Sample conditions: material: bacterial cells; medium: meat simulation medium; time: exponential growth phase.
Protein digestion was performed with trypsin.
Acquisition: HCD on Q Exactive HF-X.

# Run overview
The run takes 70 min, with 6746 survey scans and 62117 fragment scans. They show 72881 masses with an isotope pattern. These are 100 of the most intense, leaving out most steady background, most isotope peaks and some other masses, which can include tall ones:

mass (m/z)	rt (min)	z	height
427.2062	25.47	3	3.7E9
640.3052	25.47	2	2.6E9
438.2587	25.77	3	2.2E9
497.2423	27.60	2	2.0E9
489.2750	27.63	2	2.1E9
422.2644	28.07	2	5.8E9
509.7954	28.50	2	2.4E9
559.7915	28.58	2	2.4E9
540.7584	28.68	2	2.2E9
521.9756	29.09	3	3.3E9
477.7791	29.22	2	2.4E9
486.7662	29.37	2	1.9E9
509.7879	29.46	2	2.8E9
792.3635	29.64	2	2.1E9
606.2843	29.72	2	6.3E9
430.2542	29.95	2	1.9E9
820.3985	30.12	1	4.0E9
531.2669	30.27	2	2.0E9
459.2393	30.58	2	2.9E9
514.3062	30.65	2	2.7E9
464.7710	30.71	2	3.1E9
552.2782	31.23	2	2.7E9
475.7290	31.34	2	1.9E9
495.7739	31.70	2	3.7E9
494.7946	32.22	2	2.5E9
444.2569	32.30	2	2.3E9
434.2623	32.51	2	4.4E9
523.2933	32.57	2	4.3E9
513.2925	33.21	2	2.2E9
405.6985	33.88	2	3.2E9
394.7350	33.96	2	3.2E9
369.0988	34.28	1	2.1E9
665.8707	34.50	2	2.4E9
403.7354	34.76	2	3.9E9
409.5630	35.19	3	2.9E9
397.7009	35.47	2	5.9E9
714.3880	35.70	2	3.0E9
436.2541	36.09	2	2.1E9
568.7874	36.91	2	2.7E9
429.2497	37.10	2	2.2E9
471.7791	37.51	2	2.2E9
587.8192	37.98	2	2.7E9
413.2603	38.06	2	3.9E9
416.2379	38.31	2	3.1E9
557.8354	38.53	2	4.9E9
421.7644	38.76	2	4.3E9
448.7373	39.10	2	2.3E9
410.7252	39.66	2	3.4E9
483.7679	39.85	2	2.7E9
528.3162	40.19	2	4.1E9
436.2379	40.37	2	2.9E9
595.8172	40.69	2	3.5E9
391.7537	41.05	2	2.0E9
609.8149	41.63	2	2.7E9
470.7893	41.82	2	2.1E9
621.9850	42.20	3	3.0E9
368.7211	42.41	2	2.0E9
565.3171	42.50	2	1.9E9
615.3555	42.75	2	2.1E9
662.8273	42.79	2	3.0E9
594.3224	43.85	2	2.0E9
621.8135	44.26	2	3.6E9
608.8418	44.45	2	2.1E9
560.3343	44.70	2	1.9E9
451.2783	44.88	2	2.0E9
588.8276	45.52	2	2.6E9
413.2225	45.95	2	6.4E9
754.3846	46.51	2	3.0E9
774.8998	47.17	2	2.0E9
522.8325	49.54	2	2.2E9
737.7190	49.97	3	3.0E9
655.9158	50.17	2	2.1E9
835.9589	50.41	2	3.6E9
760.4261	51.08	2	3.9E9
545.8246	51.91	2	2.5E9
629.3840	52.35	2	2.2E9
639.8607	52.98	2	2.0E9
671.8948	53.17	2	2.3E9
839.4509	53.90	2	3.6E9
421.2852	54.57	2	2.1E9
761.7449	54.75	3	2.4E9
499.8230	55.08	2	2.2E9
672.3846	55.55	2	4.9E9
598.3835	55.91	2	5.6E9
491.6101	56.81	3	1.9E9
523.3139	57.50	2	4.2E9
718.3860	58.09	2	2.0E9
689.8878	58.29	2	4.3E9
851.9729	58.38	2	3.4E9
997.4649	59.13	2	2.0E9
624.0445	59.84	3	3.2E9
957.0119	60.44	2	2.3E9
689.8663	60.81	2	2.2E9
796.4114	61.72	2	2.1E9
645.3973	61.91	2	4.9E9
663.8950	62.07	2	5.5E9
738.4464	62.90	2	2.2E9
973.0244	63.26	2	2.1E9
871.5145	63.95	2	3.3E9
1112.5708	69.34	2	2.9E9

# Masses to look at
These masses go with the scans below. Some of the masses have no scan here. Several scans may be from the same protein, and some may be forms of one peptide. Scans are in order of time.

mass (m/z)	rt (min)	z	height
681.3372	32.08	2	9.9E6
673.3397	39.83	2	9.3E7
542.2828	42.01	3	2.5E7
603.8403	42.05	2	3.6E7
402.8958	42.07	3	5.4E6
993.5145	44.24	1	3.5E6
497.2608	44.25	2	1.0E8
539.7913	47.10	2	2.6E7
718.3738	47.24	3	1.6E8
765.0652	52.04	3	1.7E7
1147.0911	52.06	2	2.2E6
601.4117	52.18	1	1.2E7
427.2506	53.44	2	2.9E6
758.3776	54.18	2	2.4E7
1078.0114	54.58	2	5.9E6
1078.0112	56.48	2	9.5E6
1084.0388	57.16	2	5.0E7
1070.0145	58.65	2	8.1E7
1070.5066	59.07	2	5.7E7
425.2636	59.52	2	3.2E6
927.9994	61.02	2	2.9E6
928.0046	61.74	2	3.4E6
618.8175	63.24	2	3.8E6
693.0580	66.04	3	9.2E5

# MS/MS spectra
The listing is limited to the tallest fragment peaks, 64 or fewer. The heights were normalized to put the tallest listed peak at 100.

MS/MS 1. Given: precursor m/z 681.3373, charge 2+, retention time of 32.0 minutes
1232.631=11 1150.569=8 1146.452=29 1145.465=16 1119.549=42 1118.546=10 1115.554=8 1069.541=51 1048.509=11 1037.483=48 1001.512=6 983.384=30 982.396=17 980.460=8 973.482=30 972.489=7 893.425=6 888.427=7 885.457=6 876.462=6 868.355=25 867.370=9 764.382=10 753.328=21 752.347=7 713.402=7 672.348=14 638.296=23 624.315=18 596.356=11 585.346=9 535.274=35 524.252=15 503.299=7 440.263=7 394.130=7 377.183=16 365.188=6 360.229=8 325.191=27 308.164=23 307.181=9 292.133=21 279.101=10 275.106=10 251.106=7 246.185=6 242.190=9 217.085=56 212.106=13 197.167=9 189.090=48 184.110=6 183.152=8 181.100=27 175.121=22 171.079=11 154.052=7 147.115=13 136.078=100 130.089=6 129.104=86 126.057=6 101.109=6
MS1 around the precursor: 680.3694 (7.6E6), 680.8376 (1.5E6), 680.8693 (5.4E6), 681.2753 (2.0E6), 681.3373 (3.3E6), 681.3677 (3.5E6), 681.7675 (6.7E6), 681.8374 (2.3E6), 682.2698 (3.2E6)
Sequences that fit:
* NPIGSENM(ox)SGLAR | 99%
Source protein: Adenylosuccinate lyase (CKN69_01630, A0A7Z8D2Q6)
Interpreted peaks:
1232.631=11(none) 1150.569=8(y11) 1146.452=29(none) 1145.465=16(none) 1119.549=42(none) 1118.546=10(none) 1115.554=8(none) 1069.541=51(none) 1048.509=11(none) 1037.483=48(y10) 1001.512=6(none) 983.384=30(none) 982.396=17(none) 980.460=8(y9) 973.482=30(y10-64) 972.489=7(none) 893.425=6(y8) 888.427=7(none) 885.457=6(none) 876.462=6(none) 868.355=25(none) 867.370=9(none) 764.382=10(y7) 753.328=21(none) 752.347=7(none) 713.402=7(none) 672.348=14(none) 638.296=23(none) 624.315=18(y12(2+)) 596.356=11(none) 585.346=9(none) 535.274=35(none) 524.252=15(none) 503.299=7(y5) 440.263=7(none) 394.130=7(none) 377.183=16(none) 365.188=6(b4-17) 360.229=8(none) 325.191=27(b3) 308.164=23(b3-17) 307.181=9(b3-18) 292.133=21(none) 279.101=10(none) 275.106=10(none) 251.106=7(none) 246.185=6(none) 242.190=9(none) 217.085=56(none) 212.106=13(b2) 197.167=9(none) 189.090=48(none) 184.110=6(a2) 183.152=8(none) 181.100=27(none) 175.121=22(y1) 171.079=11(none) 154.052=7(none) 147.115=13(none) 136.078=100(none) 130.089=6(none) 129.104=86(none) 126.057=6(none) 101.109=6(none)
Probable co-eluting peptide: SEYDDNNFSDR, 2+, precursor 681.28. Ions: 217.085 [b2] | 377.183 [y3] | 524.252 [y4] | 638.296 [y5] | 752.347 [y6] | 867.370 [y7] | 982.396 [y8] | 1145.465 [y9]

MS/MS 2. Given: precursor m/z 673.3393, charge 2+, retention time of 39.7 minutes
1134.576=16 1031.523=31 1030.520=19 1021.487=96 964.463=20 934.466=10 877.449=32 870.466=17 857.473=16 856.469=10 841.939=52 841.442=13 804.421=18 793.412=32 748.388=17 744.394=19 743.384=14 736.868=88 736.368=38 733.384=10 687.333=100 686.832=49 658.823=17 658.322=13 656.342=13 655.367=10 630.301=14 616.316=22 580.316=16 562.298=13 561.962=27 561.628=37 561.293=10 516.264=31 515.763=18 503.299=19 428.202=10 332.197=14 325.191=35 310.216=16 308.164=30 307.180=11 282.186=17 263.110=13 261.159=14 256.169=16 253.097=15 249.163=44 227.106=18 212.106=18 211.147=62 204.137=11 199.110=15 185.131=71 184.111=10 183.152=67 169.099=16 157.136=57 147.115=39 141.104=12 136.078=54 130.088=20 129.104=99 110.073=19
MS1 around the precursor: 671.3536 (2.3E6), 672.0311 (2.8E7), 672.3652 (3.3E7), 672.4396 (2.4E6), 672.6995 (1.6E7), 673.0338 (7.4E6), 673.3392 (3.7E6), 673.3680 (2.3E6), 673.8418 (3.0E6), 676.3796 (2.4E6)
Compared with scan 1, this peptide measures about 16.00 Da lighter. The peaks in common include that scan's b2, b3 and y5. Shifted by that mass, divided by the ion's charge: scan 1's y7 to 748.388, y9 to 964.463, y10 to 1021.487, y11 to 1134.576, y12(2+) to 616.316.
Sequences that fit:
* NPIGSENMSGLAR | 99%
Source protein: Adenylosuccinate lyase (CKN69_01630, A0A7Z8D2Q6)
Interpreted peaks:
1134.576=16(y11) 1031.523=31(none) 1030.520=19(none) 1021.487=96(y10) 964.463=20(y9) 934.466=10(none) 877.449=32(none) 870.466=17(none) 857.473=16(none) 856.469=10(none) 841.939=52(none) 841.442=13(none) 804.421=18(none) 793.412=32(none) 748.388=17(y7) 744.394=19(none) 743.384=14(none) 736.868=88(none) 736.368=38(none) 733.384=10(none) 687.333=100(none) 686.832=49(none) 658.823=17(none) 658.322=13(none) 656.342=13(none) 655.367=10(none) 630.301=14(none) 616.316=22(y12(2+)) 580.316=16(none) 562.298=13(none) 561.962=27(none) 561.628=37(none) 561.293=10(none) 516.264=31(none) 515.763=18(none) 503.299=19(y5) 428.202=10(none) 332.197=14(none) 325.191=35(b3) 310.216=16(none) 308.164=30(b3-17) 307.180=11(b3-18) 282.186=17(none) 263.110=13(none) 261.159=14(none) 256.169=16(none) 253.097=15(none) 249.163=44(none) 227.106=18(none) 212.106=18(b2) 211.147=62(none) 204.137=11(none) 199.110=15(none) 185.131=71(none) 184.111=10(a2) 183.152=67(none) 169.099=16(none) 157.136=57(none) 147.115=39(none) 141.104=12(none) 136.078=54(none) 130.088=20(none) 129.104=99(none) 110.073=19(none)
Probable co-eluting peptide: YIDHTLLKPEATEDQIK, 3+, precursor 672.03. Ions: 147.115 [y1] | 630.301 [b5] | 733.384 [y6] | 743.384 [b6] | 804.421 [y7] | 856.469 [b7] | 1030.520 [y9]

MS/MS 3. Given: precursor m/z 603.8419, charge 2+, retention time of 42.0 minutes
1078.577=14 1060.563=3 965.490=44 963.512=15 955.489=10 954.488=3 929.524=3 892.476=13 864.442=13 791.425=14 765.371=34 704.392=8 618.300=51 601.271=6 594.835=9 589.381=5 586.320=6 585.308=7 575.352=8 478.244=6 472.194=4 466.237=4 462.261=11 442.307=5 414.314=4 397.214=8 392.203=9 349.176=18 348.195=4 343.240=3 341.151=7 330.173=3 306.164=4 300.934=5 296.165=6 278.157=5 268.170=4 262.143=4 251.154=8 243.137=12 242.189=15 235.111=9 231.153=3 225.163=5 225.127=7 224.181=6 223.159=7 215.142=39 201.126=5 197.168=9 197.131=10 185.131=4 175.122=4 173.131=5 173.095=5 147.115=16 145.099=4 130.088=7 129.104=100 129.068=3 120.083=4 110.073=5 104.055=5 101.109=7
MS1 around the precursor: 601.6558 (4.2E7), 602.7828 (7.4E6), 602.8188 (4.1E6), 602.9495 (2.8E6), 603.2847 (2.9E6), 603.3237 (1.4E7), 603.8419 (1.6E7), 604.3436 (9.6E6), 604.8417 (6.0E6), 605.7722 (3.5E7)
Sequences that fit:
* KLTVFPENMK | 99%
Source protein: Adenylosuccinate lyase (CKN69_01630, A0A7Z8D2Q6)
Interpreted peaks:
1078.577=14(y9) 1060.563=3(b9) 965.490=44(y8) 963.512=15(none) 955.489=10(none) 954.488=3(none) 929.524=3(b8) 892.476=13(none) 864.442=13(y7) 791.425=14(none) 765.371=34(y6) 704.392=8(none) 618.300=51(y5) 601.271=6(y5-17) 594.835=9(p-18(2+)) 589.381=5(b5) 586.320=6(none) 585.308=7(none) 575.352=8(none) 478.244=6(none) 472.194=4(PENM internal) 466.237=4(none) 462.261=11(none) 442.307=5(b4) 414.314=4(a4) 397.214=8(none) 392.203=9(y3) 349.176=18(none) 348.195=4(TVF internal) 343.240=3(b3) 341.151=7(PEN internal) 330.173=3(none) 306.164=4(none) 300.934=5(none) 296.165=6(none) 278.157=5(y2) 268.170=4(none) 262.143=4(none) 251.154=8(none) 243.137=12(none) 242.189=15(b2) 235.111=9(none) 231.153=3(none) 225.163=5(b2-17) 225.127=7(none) 224.181=6(b2-18) 223.159=7(none) 215.142=39(none) 201.126=5(none) 197.168=9(none) 197.131=10(none) 185.131=4(none) 175.122=4(none) 173.131=5(none) 173.095=5(none) 147.115=16(y1) 145.099=4(none) 130.088=7(y1-17) 129.104=100(y1-18) 129.068=3(none) 120.083=4(imm F) 110.073=5(none) 104.055=5(imm M) 101.109=7(a1)
Probable co-eluting peptide: ELATSEIISDK, 2+, precursor 603.33. Ions: 243.137 [b2] | 262.143 [y2] | 349.176 [y3] | 462.261 [y4] | 575.352 [y5] | 704.392 [y6] | 791.425 [y7] | 892.476 [y8] | 963.512 [y9]

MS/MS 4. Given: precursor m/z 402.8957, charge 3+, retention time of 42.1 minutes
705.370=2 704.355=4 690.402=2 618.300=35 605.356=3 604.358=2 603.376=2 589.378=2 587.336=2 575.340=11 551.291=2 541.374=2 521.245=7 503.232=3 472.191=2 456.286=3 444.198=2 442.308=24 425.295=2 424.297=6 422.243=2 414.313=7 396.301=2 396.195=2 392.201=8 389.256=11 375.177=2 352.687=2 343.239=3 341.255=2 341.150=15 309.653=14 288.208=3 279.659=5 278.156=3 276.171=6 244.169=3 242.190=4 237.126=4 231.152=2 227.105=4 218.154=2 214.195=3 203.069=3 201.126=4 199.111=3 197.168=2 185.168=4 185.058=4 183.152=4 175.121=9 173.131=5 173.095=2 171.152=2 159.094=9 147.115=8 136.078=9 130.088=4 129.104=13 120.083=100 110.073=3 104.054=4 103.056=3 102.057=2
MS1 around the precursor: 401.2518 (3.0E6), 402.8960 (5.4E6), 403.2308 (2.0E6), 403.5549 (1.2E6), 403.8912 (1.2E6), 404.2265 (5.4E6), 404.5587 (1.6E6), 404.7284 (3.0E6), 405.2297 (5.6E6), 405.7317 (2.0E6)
The same neutral mass as scan 3, at another charge and at about the same time. The peaks in common include that scan's b2, b3, b4, b5, y1, y2, y3 and y5.
Sequences that fit:
* KLTVFPENMK | 99%
Source protein: Adenylosuccinate lyase (CKN69_01630, A0A7Z8D2Q6)
Interpreted peaks:
705.370=2(none) 704.355=4(none) 690.402=2(none) 618.300=35(y5) 605.356=3(none) 604.358=2(none) 603.376=2(none) 589.378=2(b5) 587.336=2(none) 575.340=11(none) 551.291=2(none) 541.374=2(none) 521.245=7(y4) 503.232=3(y4-18) 472.191=2(PENM internal) 456.286=3(none) 444.198=2(none) 442.308=24(b4) 425.295=2(none) 424.297=6(b4-18) 422.243=2(none) 414.313=7(a4) 396.301=2(none) 396.195=2(none) 392.201=8(y3) 389.256=11(none) 375.177=2(y3-17) 352.687=2(none) 343.239=3(b3) 341.255=2(none) 341.150=15(PEN internal) 309.653=14(y5(2+)) 288.208=3(none) 279.659=5(none) 278.156=3(y2) 276.171=6(none) 244.169=3(none) 242.190=4(b2) 237.126=4(none) 231.152=2(none) 227.105=4(PE internal) 218.154=2(none) 214.195=3(a2) 203.069=3(none) 201.126=4(TV internal) 199.111=3(PE-28 internal) 197.168=2(none) 185.168=4(none) 185.058=4(none) 183.152=4(none) 175.121=9(none) 173.131=5(TV-28 internal) 173.095=2(none) 171.152=2(none) 159.094=9(none) 147.115=8(y1) 136.078=9(none) 130.088=4(y1-17) 129.104=13(y1-18) 120.083=100(imm F) 110.073=3(none) 104.054=4(imm M) 103.056=3(none) 102.057=2(imm E)

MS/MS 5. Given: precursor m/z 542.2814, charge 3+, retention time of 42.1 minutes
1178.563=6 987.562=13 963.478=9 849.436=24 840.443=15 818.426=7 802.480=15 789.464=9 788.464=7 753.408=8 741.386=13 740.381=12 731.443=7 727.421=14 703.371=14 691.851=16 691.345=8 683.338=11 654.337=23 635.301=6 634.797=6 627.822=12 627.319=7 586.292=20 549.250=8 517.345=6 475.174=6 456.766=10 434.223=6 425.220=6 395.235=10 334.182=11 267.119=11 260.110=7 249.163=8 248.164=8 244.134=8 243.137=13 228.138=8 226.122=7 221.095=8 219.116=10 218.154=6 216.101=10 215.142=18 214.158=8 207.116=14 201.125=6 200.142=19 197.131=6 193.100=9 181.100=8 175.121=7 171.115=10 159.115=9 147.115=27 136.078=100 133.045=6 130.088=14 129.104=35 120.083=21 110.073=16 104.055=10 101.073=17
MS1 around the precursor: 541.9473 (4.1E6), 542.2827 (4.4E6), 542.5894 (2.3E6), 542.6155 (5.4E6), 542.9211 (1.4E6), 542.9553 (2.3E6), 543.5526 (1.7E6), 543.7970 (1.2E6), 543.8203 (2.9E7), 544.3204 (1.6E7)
Sequences that fit:
* IGYLSQNPSYHFAK | 95%
Source protein: Cobalt ABC transporter ATP-binding protein (CKN69_09160, A0A7Z8G503)
Interpreted peaks:
1178.563=6(y10) 987.562=13(none) 963.478=9(y8) 849.436=24(y7) 840.443=15(none) 818.426=7(none) 802.480=15(none) 789.464=9(none) 788.464=7(none) 753.408=8(none) 741.386=13(none) 740.381=12(none) 731.443=7(none) 727.421=14(none) 703.371=14(none) 691.851=16(none) 691.345=8(none) 683.338=11(none) 654.337=23(none) 635.301=6(none) 634.797=6(none) 627.822=12(none) 627.319=7(none) 586.292=20(none) 549.250=8(none) 517.345=6(none) 475.174=6(none) 456.766=10(none) 434.223=6(none) 425.220=6(y7(2+)) 395.235=10(none) 334.182=11(b3) 267.119=11(none) 260.110=7(none) 249.163=8(none) 248.164=8(none) 244.134=8(none) 243.137=13(none) 228.138=8(none) 226.122=7(none) 221.095=8(none) 219.116=10(none) 218.154=6(y2) 216.101=10(none) 215.142=18(none) 214.158=8(none) 207.116=14(none) 201.125=6(y2-17) 200.142=19(y2-18) 197.131=6(none) 193.100=9(none) 181.100=8(none) 175.121=7(none) 171.115=10(b2) 159.115=9(none) 147.115=27(y1) 136.078=100(imm Y) 133.045=6(none) 130.088=14(y1-17) 129.104=35(y1-18) 120.083=21(imm F) 110.073=16(imm H) 104.055=10(none) 101.073=17(imm Q)
Probable co-eluting peptide: NLKDDPTSVC(cam)VFTK, 3+, precursor 541.94. Ions: 228.138 [b2] | 248.164 [y2] | 395.235 [y3] | 586.292 [b5] | 654.337 [y5] | 753.408 [y6] | 840.443 [y7]

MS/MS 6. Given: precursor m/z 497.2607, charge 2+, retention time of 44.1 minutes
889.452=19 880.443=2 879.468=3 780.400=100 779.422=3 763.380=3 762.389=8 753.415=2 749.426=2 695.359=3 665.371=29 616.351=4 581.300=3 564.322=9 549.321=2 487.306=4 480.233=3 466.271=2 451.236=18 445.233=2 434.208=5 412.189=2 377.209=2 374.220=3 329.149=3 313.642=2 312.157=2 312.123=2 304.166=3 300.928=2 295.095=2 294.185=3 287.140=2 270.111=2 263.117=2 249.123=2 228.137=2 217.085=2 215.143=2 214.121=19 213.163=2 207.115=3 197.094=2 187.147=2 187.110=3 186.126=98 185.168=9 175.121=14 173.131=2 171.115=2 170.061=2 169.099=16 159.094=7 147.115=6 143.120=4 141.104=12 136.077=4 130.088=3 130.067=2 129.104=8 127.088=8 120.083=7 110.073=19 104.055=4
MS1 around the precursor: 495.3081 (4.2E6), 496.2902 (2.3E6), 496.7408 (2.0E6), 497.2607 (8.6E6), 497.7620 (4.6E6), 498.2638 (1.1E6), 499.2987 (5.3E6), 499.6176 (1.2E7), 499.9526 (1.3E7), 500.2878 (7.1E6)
Sequences that fit:
* NVDTIFER | 99%
Source protein: Adenylosuccinate lyase (CKN69_01630, A0A7Z8D2Q6)
Interpreted peaks:
889.452=19(none) 880.443=2(none) 879.468=3(y7) 780.400=100(y6) 779.422=3(none) 763.380=3(y6-17) 762.389=8(y6-18) 753.415=2(none) 749.426=2(none) 695.359=3(none) 665.371=29(y5) 616.351=4(none) 581.300=3(none) 564.322=9(y4) 549.321=2(none) 487.306=4(none) 480.233=3(none) 466.271=2(none) 451.236=18(y3) 445.233=2(none) 434.208=5(y3-17) 412.189=2(b4-18) 377.209=2(none) 374.220=3(none) 329.149=3(b3) 313.642=2(none) 312.157=2(none) 312.123=2(b3-17) 304.166=3(y2) 300.928=2(none) 295.095=2(none) 294.185=3(none) 287.140=2(y2-17) 270.111=2(none) 263.117=2(none) 249.123=2(none) 228.137=2(none) 217.085=2(DT internal) 215.143=2(TI internal) 214.121=19(b2) 213.163=2(none) 207.115=3(none) 197.094=2(b2-17) 187.147=2(TI-28 internal) 187.110=3(none) 186.126=98(a2) 185.168=9(none) 175.121=14(y1) 173.131=2(none) 171.115=2(none) 170.061=2(none) 169.099=16(none) 159.094=7(none) 147.115=6(none) 143.120=4(none) 141.104=12(none) 136.077=4(none) 130.088=3(none) 130.067=2(none) 129.104=8(none) 127.088=8(none) 120.083=7(imm F) 110.073=19(none) 104.055=4(none)

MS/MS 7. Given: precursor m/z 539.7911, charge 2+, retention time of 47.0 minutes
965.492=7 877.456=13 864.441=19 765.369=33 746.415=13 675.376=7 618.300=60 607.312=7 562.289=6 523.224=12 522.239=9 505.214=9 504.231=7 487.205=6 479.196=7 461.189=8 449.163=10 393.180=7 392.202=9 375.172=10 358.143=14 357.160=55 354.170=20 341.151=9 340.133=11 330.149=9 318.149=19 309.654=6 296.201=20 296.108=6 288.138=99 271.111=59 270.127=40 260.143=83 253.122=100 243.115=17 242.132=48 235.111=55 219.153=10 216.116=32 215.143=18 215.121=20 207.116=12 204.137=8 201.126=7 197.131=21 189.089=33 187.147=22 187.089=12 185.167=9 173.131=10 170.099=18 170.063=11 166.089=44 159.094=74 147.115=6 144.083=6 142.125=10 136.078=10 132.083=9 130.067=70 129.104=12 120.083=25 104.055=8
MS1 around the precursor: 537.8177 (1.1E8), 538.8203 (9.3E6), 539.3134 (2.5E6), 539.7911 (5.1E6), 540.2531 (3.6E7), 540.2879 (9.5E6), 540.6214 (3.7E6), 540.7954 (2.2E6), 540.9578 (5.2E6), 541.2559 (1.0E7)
Against scan 4, the neutral mass is about 128.10 Da lighter. Recurring here: that scan's y1, y3, y5 and y5(2+). Shifted by that mass: that scan's b3 to 215.143 (b2 here).
Sequences that fit:
* LTVFPENMK | 99%
Source protein: Adenylosuccinate lyase (CKN69_01630, A0A7Z8D2Q6)
Interpreted peaks:
965.492=7(y8) 877.456=13(none) 864.441=19(y7) 765.369=33(y6) 746.415=13(none) 675.376=7(none) 618.300=60(y5) 607.312=7(none) 562.289=6(none) 523.224=12(none) 522.239=9(none) 505.214=9(none) 504.231=7(none) 487.205=6(none) 479.196=7(none) 461.189=8(none) 449.163=10(none) 393.180=7(none) 392.202=9(y3) 375.172=10(y3-17) 358.143=14(none) 357.160=55(none) 354.170=20(none) 341.151=9(none) 340.133=11(none) 330.149=9(none) 318.149=19(none) 309.654=6(y5(2+)) 296.201=20(b3-18) 296.108=6(none) 288.138=99(none) 271.111=59(none) 270.127=40(none) 260.143=83(none) 253.122=100(none) 243.115=17(none) 242.132=48(none) 235.111=55(none) 219.153=10(none) 216.116=32(none) 215.143=18(b2) 215.121=20(none) 207.116=12(none) 204.137=8(none) 201.126=7(none) 197.131=21(b2-18) 189.089=33(none) 187.147=22(a2) 187.089=12(none) 185.167=9(none) 173.131=10(none) 170.099=18(none) 170.063=11(none) 166.089=44(none) 159.094=74(none) 147.115=6(y1) 144.083=6(none) 142.125=10(none) 136.078=10(none) 132.083=9(none) 130.067=70(none) 129.104=12(y1-18) 120.083=25(imm F) 104.055=8(imm M)
Probable co-eluting peptide: QWVAGTVMALDKDGK, 3+, precursor 540.29. Ions: 204.137 [y2] | 562.289 [y5] | 675.376 [y6] | 746.415 [y7] | 877.456 [y8]

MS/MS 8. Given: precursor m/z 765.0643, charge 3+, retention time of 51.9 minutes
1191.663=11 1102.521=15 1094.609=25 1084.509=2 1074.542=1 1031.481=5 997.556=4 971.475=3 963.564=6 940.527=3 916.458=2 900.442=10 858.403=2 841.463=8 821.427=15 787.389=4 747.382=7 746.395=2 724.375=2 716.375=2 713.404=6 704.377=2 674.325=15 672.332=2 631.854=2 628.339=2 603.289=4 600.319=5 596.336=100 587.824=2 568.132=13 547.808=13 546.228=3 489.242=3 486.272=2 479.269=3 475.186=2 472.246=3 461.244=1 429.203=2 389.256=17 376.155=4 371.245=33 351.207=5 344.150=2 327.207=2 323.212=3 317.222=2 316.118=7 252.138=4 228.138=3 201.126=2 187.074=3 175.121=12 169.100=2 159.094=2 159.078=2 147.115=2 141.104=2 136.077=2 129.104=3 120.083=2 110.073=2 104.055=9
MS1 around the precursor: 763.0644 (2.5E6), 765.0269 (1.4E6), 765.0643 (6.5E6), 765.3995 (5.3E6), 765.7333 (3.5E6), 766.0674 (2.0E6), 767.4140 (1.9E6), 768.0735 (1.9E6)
Sequences that fit:
* DAEIKDDLMAPPGVQINDPVR | 99%
Source protein: RNA polymerase sigma factor SigA (sigA, A0A2R8A0Q2)
Interpreted peaks:
1191.663=11(y11) 1102.521=15(b10) 1094.609=25(y10) 1084.509=2(b10-18) 1074.542=1(none) 1031.481=5(b9) 997.556=4(y9) 971.475=3(none) 963.564=6(none) 940.527=3(y8) 916.458=2(none) 900.442=10(b8) 858.403=2(none) 841.463=8(y7) 821.427=15(none) 787.389=4(none) 747.382=7(none) 746.395=2(none) 724.375=2(none) 716.375=2(none) 713.404=6(y6) 704.377=2(none) 674.325=15(none) 672.332=2(b6) 631.854=2(y12(2+)) 628.339=2(none) 603.289=4(none) 600.319=5(y5) 596.336=100(y11(2+)) 587.824=2(y11-17(2+)) 568.132=13(none) 547.808=13(y10(2+)) 546.228=3(none) 489.242=3(none) 486.272=2(y4) 479.269=3(PPGVQ internal) 475.186=2(none) 472.246=3(IKDD internal) 461.244=1(none) 429.203=2(b4) 389.256=17(none) 376.155=4(none) 371.245=33(y3) 351.207=5(PPGV internal) 344.150=2(DDL internal) 327.207=2(none) 323.212=3(none) 317.222=2(none) 316.118=7(b3) 252.138=4(PPG internal) 228.138=3(VQ internal) 201.126=2(none) 187.074=3(b2) 175.121=12(y1) 169.100=2(AP internal) 159.094=2(none) 159.078=2(a2) 147.115=2(none) 141.104=2(AP-28 internal) 136.077=2(none) 129.104=3(none) 120.083=2(none) 110.073=2(none) 104.055=9(imm M)

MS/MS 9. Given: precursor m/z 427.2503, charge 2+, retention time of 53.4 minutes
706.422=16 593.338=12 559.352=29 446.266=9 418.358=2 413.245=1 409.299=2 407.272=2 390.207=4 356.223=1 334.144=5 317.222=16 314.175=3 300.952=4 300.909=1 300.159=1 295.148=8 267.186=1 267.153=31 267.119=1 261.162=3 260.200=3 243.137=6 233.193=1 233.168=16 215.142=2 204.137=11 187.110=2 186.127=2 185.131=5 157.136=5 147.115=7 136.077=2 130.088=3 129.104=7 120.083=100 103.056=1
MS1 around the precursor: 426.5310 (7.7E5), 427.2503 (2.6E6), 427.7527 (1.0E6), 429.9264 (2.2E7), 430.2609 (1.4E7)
Sequences that fit:
* FFIELGK | 98%
Source protein: Cobalt ABC transporter ATP-binding protein (CKN69_09160, A0A7Z8G503)
Interpreted peaks:
706.422=16(y6) 593.338=12(none) 559.352=29(y5) 446.266=9(y4) 418.358=2(none) 413.245=1(IELG internal) 409.299=2(none) 407.272=2(none) 390.207=4(FIE internal) 356.223=1(IEL internal) 334.144=5(none) 317.222=16(y3) 314.175=3(none) 300.952=4(none) 300.909=1(none) 300.159=1(ELG internal) 295.148=8(b2) 267.186=1(none) 267.153=31(a2) 267.119=1(none) 261.162=3(FI internal) 260.200=3(none) 243.137=6(IE internal) 233.193=1(none) 233.168=16(FI-28 internal) 215.142=2(IE-28 internal) 204.137=11(y2) 187.110=2(y2-17) 186.127=2(y2-18) 185.131=5(none) 157.136=5(none) 147.115=7(y1) 136.077=2(none) 130.088=3(y1-17) 129.104=7(y1-18) 120.083=100(imm F) 103.056=1(none)

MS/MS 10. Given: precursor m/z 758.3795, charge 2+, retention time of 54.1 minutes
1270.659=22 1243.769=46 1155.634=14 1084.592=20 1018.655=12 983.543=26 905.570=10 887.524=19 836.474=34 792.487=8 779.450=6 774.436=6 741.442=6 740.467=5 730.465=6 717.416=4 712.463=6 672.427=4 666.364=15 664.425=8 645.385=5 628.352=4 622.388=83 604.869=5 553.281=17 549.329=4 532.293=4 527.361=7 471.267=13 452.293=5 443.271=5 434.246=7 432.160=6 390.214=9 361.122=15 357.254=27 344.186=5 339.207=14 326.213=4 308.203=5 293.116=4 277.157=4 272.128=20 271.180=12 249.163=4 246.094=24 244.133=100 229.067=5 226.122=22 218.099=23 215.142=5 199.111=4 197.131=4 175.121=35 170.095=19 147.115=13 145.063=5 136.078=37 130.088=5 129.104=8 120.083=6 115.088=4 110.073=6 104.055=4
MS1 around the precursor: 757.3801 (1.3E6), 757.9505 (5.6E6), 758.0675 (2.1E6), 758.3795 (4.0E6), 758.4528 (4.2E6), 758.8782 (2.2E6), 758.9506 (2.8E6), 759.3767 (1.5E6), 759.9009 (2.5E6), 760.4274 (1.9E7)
Sequences that fit:
* NMDATFGLIYSQR | 99%
Source protein: Adenylosuccinate lyase (CKN69_01630, A0A7Z8D2Q6)
Interpreted peaks:
1270.659=22(y11) 1243.769=46(none) 1155.634=14(y10) 1084.592=20(y9) 1018.655=12(none) 983.543=26(y8) 905.570=10(none) 887.524=19(none) 836.474=34(y7) 792.487=8(none) 779.450=6(y6) 774.436=6(none) 741.442=6(none) 740.467=5(none) 730.465=6(none) 717.416=4(none) 712.463=6(none) 672.427=4(none) 666.364=15(y5) 664.425=8(none) 645.385=5(none) 628.352=4(none) 622.388=83(none) 604.869=5(none) 553.281=17(y4) 549.329=4(none) 532.293=4(none) 527.361=7(none) 471.267=13(none) 452.293=5(none) 443.271=5(none) 434.246=7(none) 432.160=6(b4) 390.214=9(y3) 361.122=15(b3) 357.254=27(none) 344.186=5(none) 339.207=14(none) 326.213=4(none) 308.203=5(none) 293.116=4(none) 277.157=4(none) 272.128=20(none) 271.180=12(none) 249.163=4(none) 246.094=24(b2) 244.133=100(none) 229.067=5(b2-17) 226.122=22(none) 218.099=23(a2) 215.142=5(none) 199.111=4(none) 197.131=4(none) 175.121=35(y1) 170.095=19(none) 147.115=13(none) 145.063=5(none) 136.078=37(imm Y) 130.088=5(none) 129.104=8(none) 120.083=6(imm F) 115.088=4(none) 110.073=6(none) 104.055=4(imm M)

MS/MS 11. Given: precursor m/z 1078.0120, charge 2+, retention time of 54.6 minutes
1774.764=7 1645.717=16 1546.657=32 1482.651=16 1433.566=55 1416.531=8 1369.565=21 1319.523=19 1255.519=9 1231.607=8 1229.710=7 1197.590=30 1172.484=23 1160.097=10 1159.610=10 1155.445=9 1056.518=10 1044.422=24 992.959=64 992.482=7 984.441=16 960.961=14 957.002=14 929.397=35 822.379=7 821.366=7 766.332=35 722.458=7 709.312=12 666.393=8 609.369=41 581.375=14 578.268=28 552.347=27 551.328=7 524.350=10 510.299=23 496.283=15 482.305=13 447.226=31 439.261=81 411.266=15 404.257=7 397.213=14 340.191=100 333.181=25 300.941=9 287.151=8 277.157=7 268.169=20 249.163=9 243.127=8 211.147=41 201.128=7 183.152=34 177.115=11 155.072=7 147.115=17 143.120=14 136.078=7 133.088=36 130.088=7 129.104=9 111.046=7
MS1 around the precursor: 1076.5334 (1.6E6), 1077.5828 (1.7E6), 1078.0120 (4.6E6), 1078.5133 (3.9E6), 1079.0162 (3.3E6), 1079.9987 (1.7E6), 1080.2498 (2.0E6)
Sequences that fit:
* GIPLEVINM(ox)QDYGMMNGEK | 99%
Source protein: PTS sugar transporter subunit IIB (CKN69_01825, A0A5F0MI38)
Interpreted peaks:
1774.764=7(y15) 1645.717=16(y14) 1546.657=32(y13) 1482.651=16(y13-64) 1433.566=55(y12) 1416.531=8(y12-17) 1369.565=21(y12-64) 1319.523=19(y11) 1255.519=9(y11-64) 1231.607=8(none) 1229.710=7(none) 1197.590=30(none) 1172.484=23(y10) 1160.097=10(none) 1159.610=10(none) 1155.445=9(none) 1056.518=10(none) 1044.422=24(y9) 992.959=64(y17(2+)) 992.482=7(none) 984.441=16(y17-17(2+)) 960.961=14(y17-64(2+)) 957.002=14(none) 929.397=35(y8) 822.379=7(none) 821.366=7(none) 766.332=35(y7) 722.458=7(b7) 709.312=12(y6) 666.393=8(PLEVIN internal) 609.369=41(b6) 581.375=14(a6) 578.268=28(y5) 552.347=27(PLEVI internal) 551.328=7(none) 524.350=10(none) 510.299=23(b5) 496.283=15(none) 482.305=13(a5) 447.226=31(y4) 439.261=81(PLEV internal) 411.266=15(none) 404.257=7(none) 397.213=14(none) 340.191=100(PLE internal) 333.181=25(y3) 300.941=9(none) 287.151=8(none) 277.157=7(none) 268.169=20(b3) 249.163=9(none) 243.127=8(none) 211.147=41(IP internal) 201.128=7(none) 183.152=34(IP-28 internal) 177.115=11(none) 155.072=7(none) 147.115=17(y1) 143.120=14(a2) 136.078=7(imm Y) 133.088=36(none) 130.088=7(y1-17) 129.104=9(y1-18) 111.046=7(none)

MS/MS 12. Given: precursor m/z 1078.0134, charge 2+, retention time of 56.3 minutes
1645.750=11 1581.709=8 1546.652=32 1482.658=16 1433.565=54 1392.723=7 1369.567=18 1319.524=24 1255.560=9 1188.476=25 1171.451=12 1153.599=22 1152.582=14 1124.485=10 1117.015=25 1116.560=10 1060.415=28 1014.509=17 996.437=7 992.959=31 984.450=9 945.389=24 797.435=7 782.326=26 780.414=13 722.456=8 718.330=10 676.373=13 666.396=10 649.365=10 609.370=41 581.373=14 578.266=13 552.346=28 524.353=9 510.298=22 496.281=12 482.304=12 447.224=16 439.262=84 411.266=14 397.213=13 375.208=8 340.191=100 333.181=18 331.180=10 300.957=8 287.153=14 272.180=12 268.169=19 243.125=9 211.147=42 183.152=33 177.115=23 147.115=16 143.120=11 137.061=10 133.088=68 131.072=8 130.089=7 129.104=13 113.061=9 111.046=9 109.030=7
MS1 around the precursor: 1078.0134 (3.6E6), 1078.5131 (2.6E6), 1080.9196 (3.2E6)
Same precursor as scan 11, but 2 min later. A modification may sit on another residue here, which would move the fragments between the two sites. The peaks in common include that scan's y1, y3, y4, y5, y11, y12, y13 and y17(2+).
Sequences that fit:
* GIPLEVINMQDYGM(ox)MNGEK | 95%
Source protein: PTS sugar transporter subunit IIB (CKN69_01825, A0A5F0MI38)
Interpreted peaks:
1645.750=11(none) 1581.709=8(none) 1546.652=32(y13) 1482.658=16(y13-64) 1433.565=54(y12) 1392.723=7(none) 1369.567=18(y12-64) 1319.524=24(y11) 1255.560=9(none) 1188.476=25(y10) 1171.451=12(y10-17) 1153.599=22(none) 1152.582=14(none) 1124.485=10(y10-64) 1117.015=25(none) 1116.560=10(none) 1060.415=28(y9) 1014.509=17(none) 996.437=7(none) 992.959=31(y17(2+)) 984.450=9(y17-17(2+)) 945.389=24(y8) 797.435=7(none) 782.326=26(y7) 780.414=13(none) 722.456=8(b7) 718.330=10(y7-64) 676.373=13(none) 666.396=10(none) 649.365=10(none) 609.370=41(b6) 581.373=14(a6) 578.266=13(y5) 552.346=28(PLEVI internal) 524.353=9(none) 510.298=22(b5) 496.281=12(none) 482.304=12(a5) 447.224=16(y4) 439.262=84(PLEV internal) 411.266=14(none) 397.213=13(none) 375.208=8(none) 340.191=100(PLE internal) 333.181=18(y3) 331.180=10(none) 300.957=8(none) 287.153=14(none) 272.180=12(none) 268.169=19(b3) 243.125=9(none) 211.147=42(none) 183.152=33(none) 177.115=23(none) 147.115=16(y1) 143.120=11(a2) 137.061=10(none) 133.088=68(none) 131.072=8(none) 130.089=7(y1-17) 129.104=13(y1-18) 113.061=9(none) 111.046=9(none) 109.030=7(none)

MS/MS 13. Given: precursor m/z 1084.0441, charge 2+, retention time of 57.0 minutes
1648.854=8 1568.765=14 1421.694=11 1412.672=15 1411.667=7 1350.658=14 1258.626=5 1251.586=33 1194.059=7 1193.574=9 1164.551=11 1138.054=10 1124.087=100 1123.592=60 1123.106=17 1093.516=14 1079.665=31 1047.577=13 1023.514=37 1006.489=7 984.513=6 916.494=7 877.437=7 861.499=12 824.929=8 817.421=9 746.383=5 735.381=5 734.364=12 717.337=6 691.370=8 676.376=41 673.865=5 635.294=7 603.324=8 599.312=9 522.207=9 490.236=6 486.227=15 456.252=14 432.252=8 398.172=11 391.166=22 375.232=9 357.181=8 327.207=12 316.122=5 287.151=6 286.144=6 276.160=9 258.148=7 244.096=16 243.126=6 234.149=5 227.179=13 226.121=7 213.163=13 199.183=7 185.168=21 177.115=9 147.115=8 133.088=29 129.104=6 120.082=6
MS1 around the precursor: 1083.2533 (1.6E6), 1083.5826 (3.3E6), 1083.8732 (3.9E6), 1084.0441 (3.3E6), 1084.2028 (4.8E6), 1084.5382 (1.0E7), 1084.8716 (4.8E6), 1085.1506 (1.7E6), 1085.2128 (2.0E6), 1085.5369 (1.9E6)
Sequences that fit:
* GLDAEIFAVSASEADTNLESK | 99%
Source protein: PTS sugar transporter subunit IIB (CKN69_01825, A0A5F0MI38)
Interpreted peaks:
1648.854=8(none) 1568.765=14(y15) 1421.694=11(y14) 1412.672=15(none) 1411.667=7(none) 1350.658=14(y13) 1258.626=5(none) 1251.586=33(y12) 1194.059=7(none) 1193.574=9(none) 1164.551=11(y11) 1138.054=10(none) 1124.087=100(none) 1123.592=60(none) 1123.106=17(none) 1093.516=14(y10) 1079.665=31(none) 1047.577=13(none) 1023.514=37(none) 1006.489=7(y9) 984.513=6(none) 916.494=7(b9) 877.437=7(y8) 861.499=12(none) 824.929=8(none) 817.421=9(b8) 746.383=5(b7) 735.381=5(none) 734.364=12(none) 717.337=6(none) 691.370=8(y6) 676.376=41(none) 673.865=5(none) 635.294=7(none) 603.324=8(none) 599.312=9(b6) 522.207=9(none) 490.236=6(none) 486.227=15(b5) 456.252=14(none) 432.252=8(none) 398.172=11(none) 391.166=22(none) 375.232=9(none) 357.181=8(b4) 327.207=12(none) 316.122=5(none) 287.151=6(none) 286.144=6(b3) 276.160=9(none) 258.148=7(a3) 244.096=16(none) 243.126=6(none) 234.149=5(y2) 227.179=13(none) 226.121=7(none) 213.163=13(none) 199.183=7(none) 185.168=21(none) 177.115=9(none) 147.115=8(y1) 133.088=29(none) 129.104=6(y1-18) 120.082=6(imm F)

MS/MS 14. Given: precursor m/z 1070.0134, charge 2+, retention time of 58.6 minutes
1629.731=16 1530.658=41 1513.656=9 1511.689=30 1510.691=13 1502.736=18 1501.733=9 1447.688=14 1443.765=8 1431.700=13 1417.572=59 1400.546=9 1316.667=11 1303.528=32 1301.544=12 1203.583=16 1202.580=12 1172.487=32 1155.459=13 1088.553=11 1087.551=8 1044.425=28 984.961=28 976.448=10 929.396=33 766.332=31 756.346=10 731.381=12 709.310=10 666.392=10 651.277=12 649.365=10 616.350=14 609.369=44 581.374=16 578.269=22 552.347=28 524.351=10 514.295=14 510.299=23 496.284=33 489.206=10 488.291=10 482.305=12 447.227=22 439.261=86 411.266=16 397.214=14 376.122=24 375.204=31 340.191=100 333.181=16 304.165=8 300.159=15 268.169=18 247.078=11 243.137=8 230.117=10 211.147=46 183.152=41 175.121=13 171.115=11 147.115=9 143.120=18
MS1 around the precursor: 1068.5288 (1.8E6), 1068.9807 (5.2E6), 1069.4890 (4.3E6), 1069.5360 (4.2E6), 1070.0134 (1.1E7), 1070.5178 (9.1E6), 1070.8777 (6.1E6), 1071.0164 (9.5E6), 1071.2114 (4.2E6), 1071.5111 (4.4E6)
Against scan 11, this peptide measures about 16.00 Da lighter. Recurring here: that scan's y3, y4, y5, y6, y7, y8, y9 and y10. Shifted by that mass, divided by the ion's charge: that scan's y11 to 1303.528, y12 to 1417.572, y13 to 1530.658, y14 to 1629.731, y17(2+) to 984.961.
Sequences that fit:
* GIPLEVINMQDYGMMNGEK | 98%
Source protein: PTS sugar transporter subunit IIB (CKN69_01825, A0A5F0MI38)
Interpreted peaks:
1629.731=16(y14) 1530.658=41(y13) 1513.656=9(none) 1511.689=30(none) 1510.691=13(none) 1502.736=18(none) 1501.733=9(none) 1447.688=14(none) 1443.765=8(none) 1431.700=13(none) 1417.572=59(y12) 1400.546=9(y12-17) 1316.667=11(none) 1303.528=32(y11) 1301.544=12(none) 1203.583=16(none) 1202.580=12(none) 1172.487=32(y10) 1155.459=13(y10-17) 1088.553=11(none) 1087.551=8(none) 1044.425=28(y9) 984.961=28(y17(2+)) 976.448=10(y17-17(2+)) 929.396=33(y8) 766.332=31(y7) 756.346=10(none) 731.381=12(none) 709.310=10(y6) 666.392=10(PLEVIN internal) 651.277=12(none) 649.365=10(none) 616.350=14(none) 609.369=44(b6) 581.374=16(a6) 578.269=22(y5) 552.347=28(PLEVI internal) 524.351=10(none) 514.295=14(none) 510.299=23(b5) 496.284=33(none) 489.206=10(none) 488.291=10(none) 482.305=12(a5) 447.227=22(y4) 439.261=86(PLEV internal) 411.266=16(none) 397.214=14(none) 376.122=24(none) 375.204=31(none) 340.191=100(PLE internal) 333.181=16(y3) 304.165=8(none) 300.159=15(none) 268.169=18(b3) 247.078=11(none) 243.137=8(none) 230.117=10(none) 211.147=46(none) 183.152=41(none) 175.121=13(none) 171.115=11(b2) 147.115=9(y1) 143.120=18(a2)
Probable co-eluting peptide: MDELM(ox)ADLDDQLDQIAER, 2+, precursor 1068.99. Ions: 175.121 [y1] | 247.078 [b2] | 304.165 [y2] | 375.204 [y3] | 376.122 [b3] | 488.291 [y4] | 489.206 [b4] | 616.350 [y5] | 731.381 [y6] | 1087.551 [y9] | 1202.580 [y10] | 1501.733 [y13]

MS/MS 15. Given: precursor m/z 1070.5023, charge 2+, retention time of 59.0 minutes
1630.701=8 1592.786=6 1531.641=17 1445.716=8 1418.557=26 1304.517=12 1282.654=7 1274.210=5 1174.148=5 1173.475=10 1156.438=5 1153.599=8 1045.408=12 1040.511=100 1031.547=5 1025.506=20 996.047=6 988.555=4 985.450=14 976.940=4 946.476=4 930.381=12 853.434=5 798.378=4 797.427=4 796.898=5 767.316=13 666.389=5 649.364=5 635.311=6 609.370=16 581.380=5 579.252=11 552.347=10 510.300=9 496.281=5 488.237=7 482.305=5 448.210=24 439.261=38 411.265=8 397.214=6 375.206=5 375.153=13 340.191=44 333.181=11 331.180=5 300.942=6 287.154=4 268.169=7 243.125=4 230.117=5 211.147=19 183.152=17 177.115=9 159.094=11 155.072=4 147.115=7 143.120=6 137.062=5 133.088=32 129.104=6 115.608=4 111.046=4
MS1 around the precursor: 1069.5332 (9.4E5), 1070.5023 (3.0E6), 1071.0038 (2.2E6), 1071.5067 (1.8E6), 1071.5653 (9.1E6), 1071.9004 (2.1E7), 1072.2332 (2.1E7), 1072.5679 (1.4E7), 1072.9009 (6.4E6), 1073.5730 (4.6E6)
Against scan 14, the neutral mass is about 0.98 Da heavier. Shared peaks include that scan's b3, b5, b6, y1 and y3. Shifted by that mass: scan 14's y4 to 448.210, y5 to 579.252, y7 to 767.316, y8 to 930.381, y9 to 1045.408.
Sequences that fit:
* GIPLEVINMQDYGMMN(deam)GEK | 98%
Source protein: PTS sugar transporter subunit IIB (CKN69_01825, A0A5F0MI38)
Interpreted peaks:
1630.701=8(y14) 1592.786=6(none) 1531.641=17(y13) 1445.716=8(none) 1418.557=26(y12) 1304.517=12(y11) 1282.654=7(none) 1274.210=5(none) 1174.148=5(none) 1173.475=10(y10) 1156.438=5(y10-17) 1153.599=8(none) 1045.408=12(y9) 1040.511=100(none) 1031.547=5(none) 1025.506=20(none) 996.047=6(none) 988.555=4(none) 985.450=14(y17(2+)) 976.940=4(y17-17(2+)) 946.476=4(none) 930.381=12(y8) 853.434=5(none) 798.378=4(none) 797.427=4(none) 796.898=5(none) 767.316=13(y7) 666.389=5(PLEVIN internal) 649.364=5(none) 635.311=6(none) 609.370=16(b6) 581.380=5(none) 579.252=11(y5) 552.347=10(PLEVI internal) 510.300=9(b5) 496.281=5(none) 488.237=7(none) 482.305=5(a5) 448.210=24(y4) 439.261=38(PLEV internal) 411.265=8(none) 397.214=6(none) 375.206=5(none) 375.153=13(none) 340.191=44(PLE internal) 333.181=11(y3) 331.180=5(none) 300.942=6(none) 287.154=4(none) 268.169=7(b3) 243.125=4(none) 230.117=5(none) 211.147=19(none) 183.152=17(none) 177.115=9(none) 159.094=11(none) 155.072=4(none) 147.115=7(y1) 143.120=6(a2) 137.062=5(none) 133.088=32(none) 129.104=6(y1-18) 115.608=4(none) 111.046=4(none)

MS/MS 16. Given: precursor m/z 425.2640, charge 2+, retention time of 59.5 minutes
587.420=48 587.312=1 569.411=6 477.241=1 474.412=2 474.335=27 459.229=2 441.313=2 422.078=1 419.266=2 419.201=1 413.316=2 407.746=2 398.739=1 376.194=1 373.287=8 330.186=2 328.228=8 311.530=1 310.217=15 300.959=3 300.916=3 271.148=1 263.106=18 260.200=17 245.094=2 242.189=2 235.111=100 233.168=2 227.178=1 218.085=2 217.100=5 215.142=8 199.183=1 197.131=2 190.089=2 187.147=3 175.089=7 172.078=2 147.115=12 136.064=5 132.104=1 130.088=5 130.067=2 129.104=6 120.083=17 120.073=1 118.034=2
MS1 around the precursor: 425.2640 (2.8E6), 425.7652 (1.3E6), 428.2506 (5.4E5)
Sequences that fit:
* DFLTLLK | 99%
Source protein: Cobalt ABC transporter ATP-binding protein (CKN69_09160, A0A7Z8G503)
Interpreted peaks:
587.420=48(y5) 587.312=1(none) 569.411=6(y5-18) 477.241=1(b4) 474.412=2(none) 474.335=27(y4) 459.229=2(b4-18) 441.313=2(LTLL internal) 422.078=1(none) 419.266=2(none) 419.201=1(none) 413.316=2(none) 407.746=2(none) 398.739=1(none) 376.194=1(b3) 373.287=8(y3) 330.186=2(none) 328.228=8(LTL internal) 311.530=1(none) 310.217=15(LTL-18 internal) 300.959=3(none) 300.916=3(none) 271.148=1(none) 263.106=18(b2) 260.200=17(y2) 245.094=2(b2-18) 242.189=2(y2-18) 235.111=100(a2) 233.168=2(none) 227.178=1(LL internal) 218.085=2(none) 217.100=5(none) 215.142=8(LT internal) 199.183=1(LL-28 internal) 197.131=2(LT-18 internal) 190.089=2(none) 187.147=3(LT-28 internal) 175.089=7(none) 172.078=2(none) 147.115=12(y1) 136.064=5(none) 132.104=1(none) 130.088=5(y1-17) 130.067=2(none) 129.104=6(y1-18) 120.083=17(imm F) 120.073=1(none) 118.034=2(none)

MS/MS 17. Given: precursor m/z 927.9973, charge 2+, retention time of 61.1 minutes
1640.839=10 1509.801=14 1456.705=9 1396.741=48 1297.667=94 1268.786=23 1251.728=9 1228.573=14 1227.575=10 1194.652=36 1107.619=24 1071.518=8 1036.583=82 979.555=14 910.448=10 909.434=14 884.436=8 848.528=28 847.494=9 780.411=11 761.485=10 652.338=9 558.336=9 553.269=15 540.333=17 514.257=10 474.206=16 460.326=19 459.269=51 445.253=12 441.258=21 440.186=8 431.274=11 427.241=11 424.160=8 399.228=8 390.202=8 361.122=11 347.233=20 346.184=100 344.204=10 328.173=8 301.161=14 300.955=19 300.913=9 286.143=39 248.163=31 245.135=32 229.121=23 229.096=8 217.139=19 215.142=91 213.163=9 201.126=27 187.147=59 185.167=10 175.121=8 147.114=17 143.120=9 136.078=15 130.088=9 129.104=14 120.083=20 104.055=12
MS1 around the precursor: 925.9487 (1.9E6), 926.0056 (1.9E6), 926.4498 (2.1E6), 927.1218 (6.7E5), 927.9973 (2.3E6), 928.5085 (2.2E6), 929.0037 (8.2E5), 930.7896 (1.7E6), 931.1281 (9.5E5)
Sequences that fit:
* TIMLVCSAGMSTSLLVTK | 99%
Source protein: PTS sugar transporter subunit IIB (CKN69_01825, A0A5F0MI38)
Interpreted peaks:
1640.839=10(none) 1509.801=14(none) 1456.705=9(none) 1396.741=48(y14) 1297.667=94(y13) 1268.786=23(none) 1251.728=9(none) 1228.573=14(none) 1227.575=10(none) 1194.652=36(y12) 1107.619=24(y11) 1071.518=8(none) 1036.583=82(y10) 979.555=14(y9) 910.448=10(none) 909.434=14(none) 884.436=8(none) 848.528=28(none) 847.494=9(none) 780.411=11(none) 761.485=10(y7) 652.338=9(none) 558.336=9(b5) 553.269=15(none) 540.333=17(b5-18) 514.257=10(none) 474.206=16(none) 460.326=19(none) 459.269=51(b4) 445.253=12(none) 441.258=21(b4-18) 440.186=8(none) 431.274=11(a4) 427.241=11(none) 424.160=8(none) 399.228=8(none) 390.202=8(none) 361.122=11(none) 347.233=20(y3) 346.184=100(b3) 344.204=10(MLV internal) 328.173=8(b3-18) 301.161=14(none) 300.955=19(none) 300.913=9(none) 286.143=39(none) 248.163=31(y2) 245.135=32(IM internal) 229.121=23(none) 229.096=8(none) 217.139=19(IM-28 internal) 215.142=91(b2) 213.163=9(LV internal) 201.126=27(SL internal) 187.147=59(a2) 185.167=10(LV-28 internal) 175.121=8(none) 147.114=17(y1) 143.120=9(none) 136.078=15(none) 130.088=9(y1-17) 129.104=14(y1-18) 120.083=20(none) 104.055=12(imm M)

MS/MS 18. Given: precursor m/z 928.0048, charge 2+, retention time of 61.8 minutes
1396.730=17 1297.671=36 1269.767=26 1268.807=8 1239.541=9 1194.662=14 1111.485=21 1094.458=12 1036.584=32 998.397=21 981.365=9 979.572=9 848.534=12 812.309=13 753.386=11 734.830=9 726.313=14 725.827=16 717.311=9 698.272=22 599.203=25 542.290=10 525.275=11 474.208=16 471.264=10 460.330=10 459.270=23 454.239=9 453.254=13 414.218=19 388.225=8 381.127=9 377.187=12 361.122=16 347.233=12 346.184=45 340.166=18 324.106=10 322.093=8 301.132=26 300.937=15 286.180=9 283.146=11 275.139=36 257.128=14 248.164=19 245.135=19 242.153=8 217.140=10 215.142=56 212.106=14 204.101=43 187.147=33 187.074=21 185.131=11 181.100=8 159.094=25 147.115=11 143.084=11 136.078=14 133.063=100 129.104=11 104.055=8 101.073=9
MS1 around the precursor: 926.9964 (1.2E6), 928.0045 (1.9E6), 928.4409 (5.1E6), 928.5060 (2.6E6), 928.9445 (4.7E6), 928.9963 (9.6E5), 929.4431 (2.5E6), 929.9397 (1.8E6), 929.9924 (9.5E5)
Same precursor as scan 17. Shared peaks include scan 17's y1, y2, y3, y9, y10, y12, y13 and y14.
Sequences that fit:
* TIMLVCSAGMSTSLLVTK | 99%
Source protein: PTS sugar transporter subunit IIB (CKN69_01825, A0A5F0MI38)
Interpreted peaks:
1396.730=17(y14) 1297.671=36(y13) 1269.767=26(none) 1268.807=8(none) 1239.541=9(none) 1194.662=14(y12) 1111.485=21(none) 1094.458=12(none) 1036.584=32(y10) 998.397=21(none) 981.365=9(none) 979.572=9(y9) 848.534=12(none) 812.309=13(none) 753.386=11(none) 734.830=9(none) 726.313=14(none) 725.827=16(none) 717.311=9(none) 698.272=22(none) 599.203=25(none) 542.290=10(none) 525.275=11(none) 474.208=16(none) 471.264=10(none) 460.330=10(none) 459.270=23(b4) 454.239=9(none) 453.254=13(none) 414.218=19(none) 388.225=8(none) 381.127=9(none) 377.187=12(none) 361.122=16(none) 347.233=12(y3) 346.184=45(b3) 340.166=18(none) 324.106=10(none) 322.093=8(none) 301.132=26(none) 300.937=15(none) 286.180=9(none) 283.146=11(none) 275.139=36(none) 257.128=14(none) 248.164=19(y2) 245.135=19(none) 242.153=8(none) 217.140=10(none) 215.142=56(b2) 212.106=14(none) 204.101=43(none) 187.147=33(a2) 187.074=21(none) 185.131=11(none) 181.100=8(none) 159.094=25(none) 147.115=11(y1) 143.084=11(none) 136.078=14(none) 133.063=100(none) 129.104=11(y1-18) 104.055=8(imm M) 101.073=9(none)

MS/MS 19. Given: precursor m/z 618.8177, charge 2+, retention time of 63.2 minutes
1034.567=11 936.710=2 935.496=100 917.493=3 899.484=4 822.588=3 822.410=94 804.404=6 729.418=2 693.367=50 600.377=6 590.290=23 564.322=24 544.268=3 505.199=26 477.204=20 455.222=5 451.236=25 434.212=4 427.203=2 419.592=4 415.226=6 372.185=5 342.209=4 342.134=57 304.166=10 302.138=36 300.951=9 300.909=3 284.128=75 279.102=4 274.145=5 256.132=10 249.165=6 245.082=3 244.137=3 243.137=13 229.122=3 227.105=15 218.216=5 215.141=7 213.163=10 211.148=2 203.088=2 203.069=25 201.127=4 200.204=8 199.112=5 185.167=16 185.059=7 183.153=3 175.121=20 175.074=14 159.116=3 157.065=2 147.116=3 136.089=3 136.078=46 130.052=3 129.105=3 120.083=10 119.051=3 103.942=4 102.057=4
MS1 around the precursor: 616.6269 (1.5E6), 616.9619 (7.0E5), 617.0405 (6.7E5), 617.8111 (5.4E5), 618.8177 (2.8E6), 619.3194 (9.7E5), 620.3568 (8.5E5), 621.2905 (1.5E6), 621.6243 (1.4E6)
Sequences that fit:
* DSVLEELFER | 99%
Source protein: Cobalt ABC transporter ATP-binding protein (CKN69_09160, A0A7Z8G503)
Interpreted peaks:
1034.567=11(y8) 936.710=2(none) 935.496=100(y7) 917.493=3(y7-18) 899.484=4(none) 822.588=3(none) 822.410=94(y6) 804.404=6(y6-18) 729.418=2(none) 693.367=50(y5) 600.377=6(none) 590.290=23(none) 564.322=24(y4) 544.268=3(b5) 505.199=26(none) 477.204=20(none) 455.222=5(none) 451.236=25(y3) 434.212=4(y3-17) 427.203=2(none) 419.592=4(none) 415.226=6(b4) 372.185=5(none) 342.209=4(VLE internal) 342.134=57(none) 304.166=10(y2) 302.138=36(b3) 300.951=9(none) 300.909=3(none) 284.128=75(b3-18) 279.102=4(none) 274.145=5(a3) 256.132=10(none) 249.165=6(none) 245.082=3(none) 244.137=3(none) 243.137=13(LE internal) 229.122=3(none) 227.105=15(none) 218.216=5(none) 215.141=7(LE-28 internal) 213.163=10(VL internal) 211.148=2(none) 203.088=2(none) 203.069=25(b2) 201.127=4(none) 200.204=8(none) 199.112=5(none) 185.167=16(VL-28 internal) 185.059=7(b2-18) 183.153=3(none) 175.121=20(y1) 175.074=14(a2) 159.116=3(none) 157.065=2(none) 147.116=3(none) 136.089=3(none) 136.078=46(none) 130.052=3(none) 129.105=3(none) 120.083=10(imm F) 119.051=3(none) 103.942=4(none) 102.057=4(imm E)

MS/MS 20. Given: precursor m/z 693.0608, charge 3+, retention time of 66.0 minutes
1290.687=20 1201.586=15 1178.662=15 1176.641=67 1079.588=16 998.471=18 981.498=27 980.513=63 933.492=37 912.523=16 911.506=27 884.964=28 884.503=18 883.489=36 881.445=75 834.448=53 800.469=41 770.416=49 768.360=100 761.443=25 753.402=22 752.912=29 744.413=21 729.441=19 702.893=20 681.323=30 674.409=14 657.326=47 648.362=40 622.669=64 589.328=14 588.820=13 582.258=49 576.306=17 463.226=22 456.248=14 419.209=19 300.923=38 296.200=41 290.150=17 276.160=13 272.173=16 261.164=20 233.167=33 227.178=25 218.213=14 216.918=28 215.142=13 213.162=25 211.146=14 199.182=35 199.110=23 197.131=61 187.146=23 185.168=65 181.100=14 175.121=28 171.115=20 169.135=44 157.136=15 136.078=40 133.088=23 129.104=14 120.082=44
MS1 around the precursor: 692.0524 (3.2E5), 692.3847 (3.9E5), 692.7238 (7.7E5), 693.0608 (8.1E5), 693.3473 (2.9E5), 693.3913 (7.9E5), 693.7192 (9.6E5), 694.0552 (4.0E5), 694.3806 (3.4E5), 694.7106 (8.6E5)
Sequences that fit: no reliable match

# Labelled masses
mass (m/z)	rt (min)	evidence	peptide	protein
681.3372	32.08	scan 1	NPIGSENM(ox)SGLAR	Adenylosuccinate lyase (A0A7Z8D2Q6)
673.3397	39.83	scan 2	NPIGSENMSGLAR	Adenylosuccinate lyase (A0A7Z8D2Q6)
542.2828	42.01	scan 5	IGYLSQNPSYHFAK	Cobalt ABC transporter ATP-binding protein (A0A7Z8G503)
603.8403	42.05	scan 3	KLTVFPENMK	Adenylosuccinate lyase (A0A7Z8D2Q6)
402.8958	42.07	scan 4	KLTVFPENMK	Adenylosuccinate lyase (A0A7Z8D2Q6)
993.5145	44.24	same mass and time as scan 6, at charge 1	NVDTIFER	Adenylosuccinate lyase (A0A7Z8D2Q6)
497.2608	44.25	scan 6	NVDTIFER	Adenylosuccinate lyase (A0A7Z8D2Q6)
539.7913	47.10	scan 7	LTVFPENMK	Adenylosuccinate lyase (A0A7Z8D2Q6)
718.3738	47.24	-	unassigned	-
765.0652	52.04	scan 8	DAEIKDDLMAPPGVQINDPVR	sigA
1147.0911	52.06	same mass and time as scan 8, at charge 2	DAEIKDDLMAPPGVQINDPVR	sigA
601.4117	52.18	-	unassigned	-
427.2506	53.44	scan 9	FFIELGK	Cobalt ABC transporter ATP-binding protein (A0A7Z8G503)
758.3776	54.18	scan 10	NMDATFGLIYSQR	Adenylosuccinate lyase (A0A7Z8D2Q6)
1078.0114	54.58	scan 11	GIPLEVINM(ox)QDYGMMNGEK	PTS sugar transporter subunit IIB (A0A5F0MI38)
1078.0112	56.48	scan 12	GIPLEVINMQDYGM(ox)MNGEK	PTS sugar transporter subunit IIB (A0A5F0MI38)
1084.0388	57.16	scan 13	GLDAEIFAVSASEADTNLESK	PTS sugar transporter subunit IIB (A0A5F0MI38)
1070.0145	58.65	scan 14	GIPLEVINMQDYGMMNGEK	PTS sugar transporter subunit IIB (A0A5F0MI38)
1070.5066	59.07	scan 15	GIPLEVINMQDYGMMN(deam)GEK	PTS sugar transporter subunit IIB (A0A5F0MI38)
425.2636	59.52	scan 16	DFLTLLK	Cobalt ABC transporter ATP-binding protein (A0A7Z8G503)
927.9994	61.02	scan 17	TIMLVCSAGMSTSLLVTK	PTS sugar transporter subunit IIB (A0A5F0MI38)
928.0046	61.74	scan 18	TIMLVCSAGMSTSLLVTK	PTS sugar transporter subunit IIB (A0A5F0MI38)
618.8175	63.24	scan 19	DSVLEELFER	Cobalt ABC transporter ATP-binding protein (A0A7Z8G503)
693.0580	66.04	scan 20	unassigned	-

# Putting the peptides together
- Scans 1, 2, 3, 4, 6, 7 and 10: 5 peptides of Adenylosuccinate lyase (CKN69_01630, A0A7Z8D2Q6). These scans cover residues 270-282, 333-342, 344-356 and 420-427 of its 432 residues.
- Scans 5, 9, 16 and 19: 4 peptides of Cobalt ABC transporter ATP-binding protein (CKN69_09160, A0A7Z8G503). These scans cover residues 180-186, 250-256 and 370-393 of its 546 residues.
- Scans 11, 12, 13, 14, 15, 17 and 18: 3 peptides of PTS sugar transporter subunit IIB (CKN69_01825, A0A5F0MI38). These scans cover residues 5-22, 31-51 and 77-95 of its 105 residues.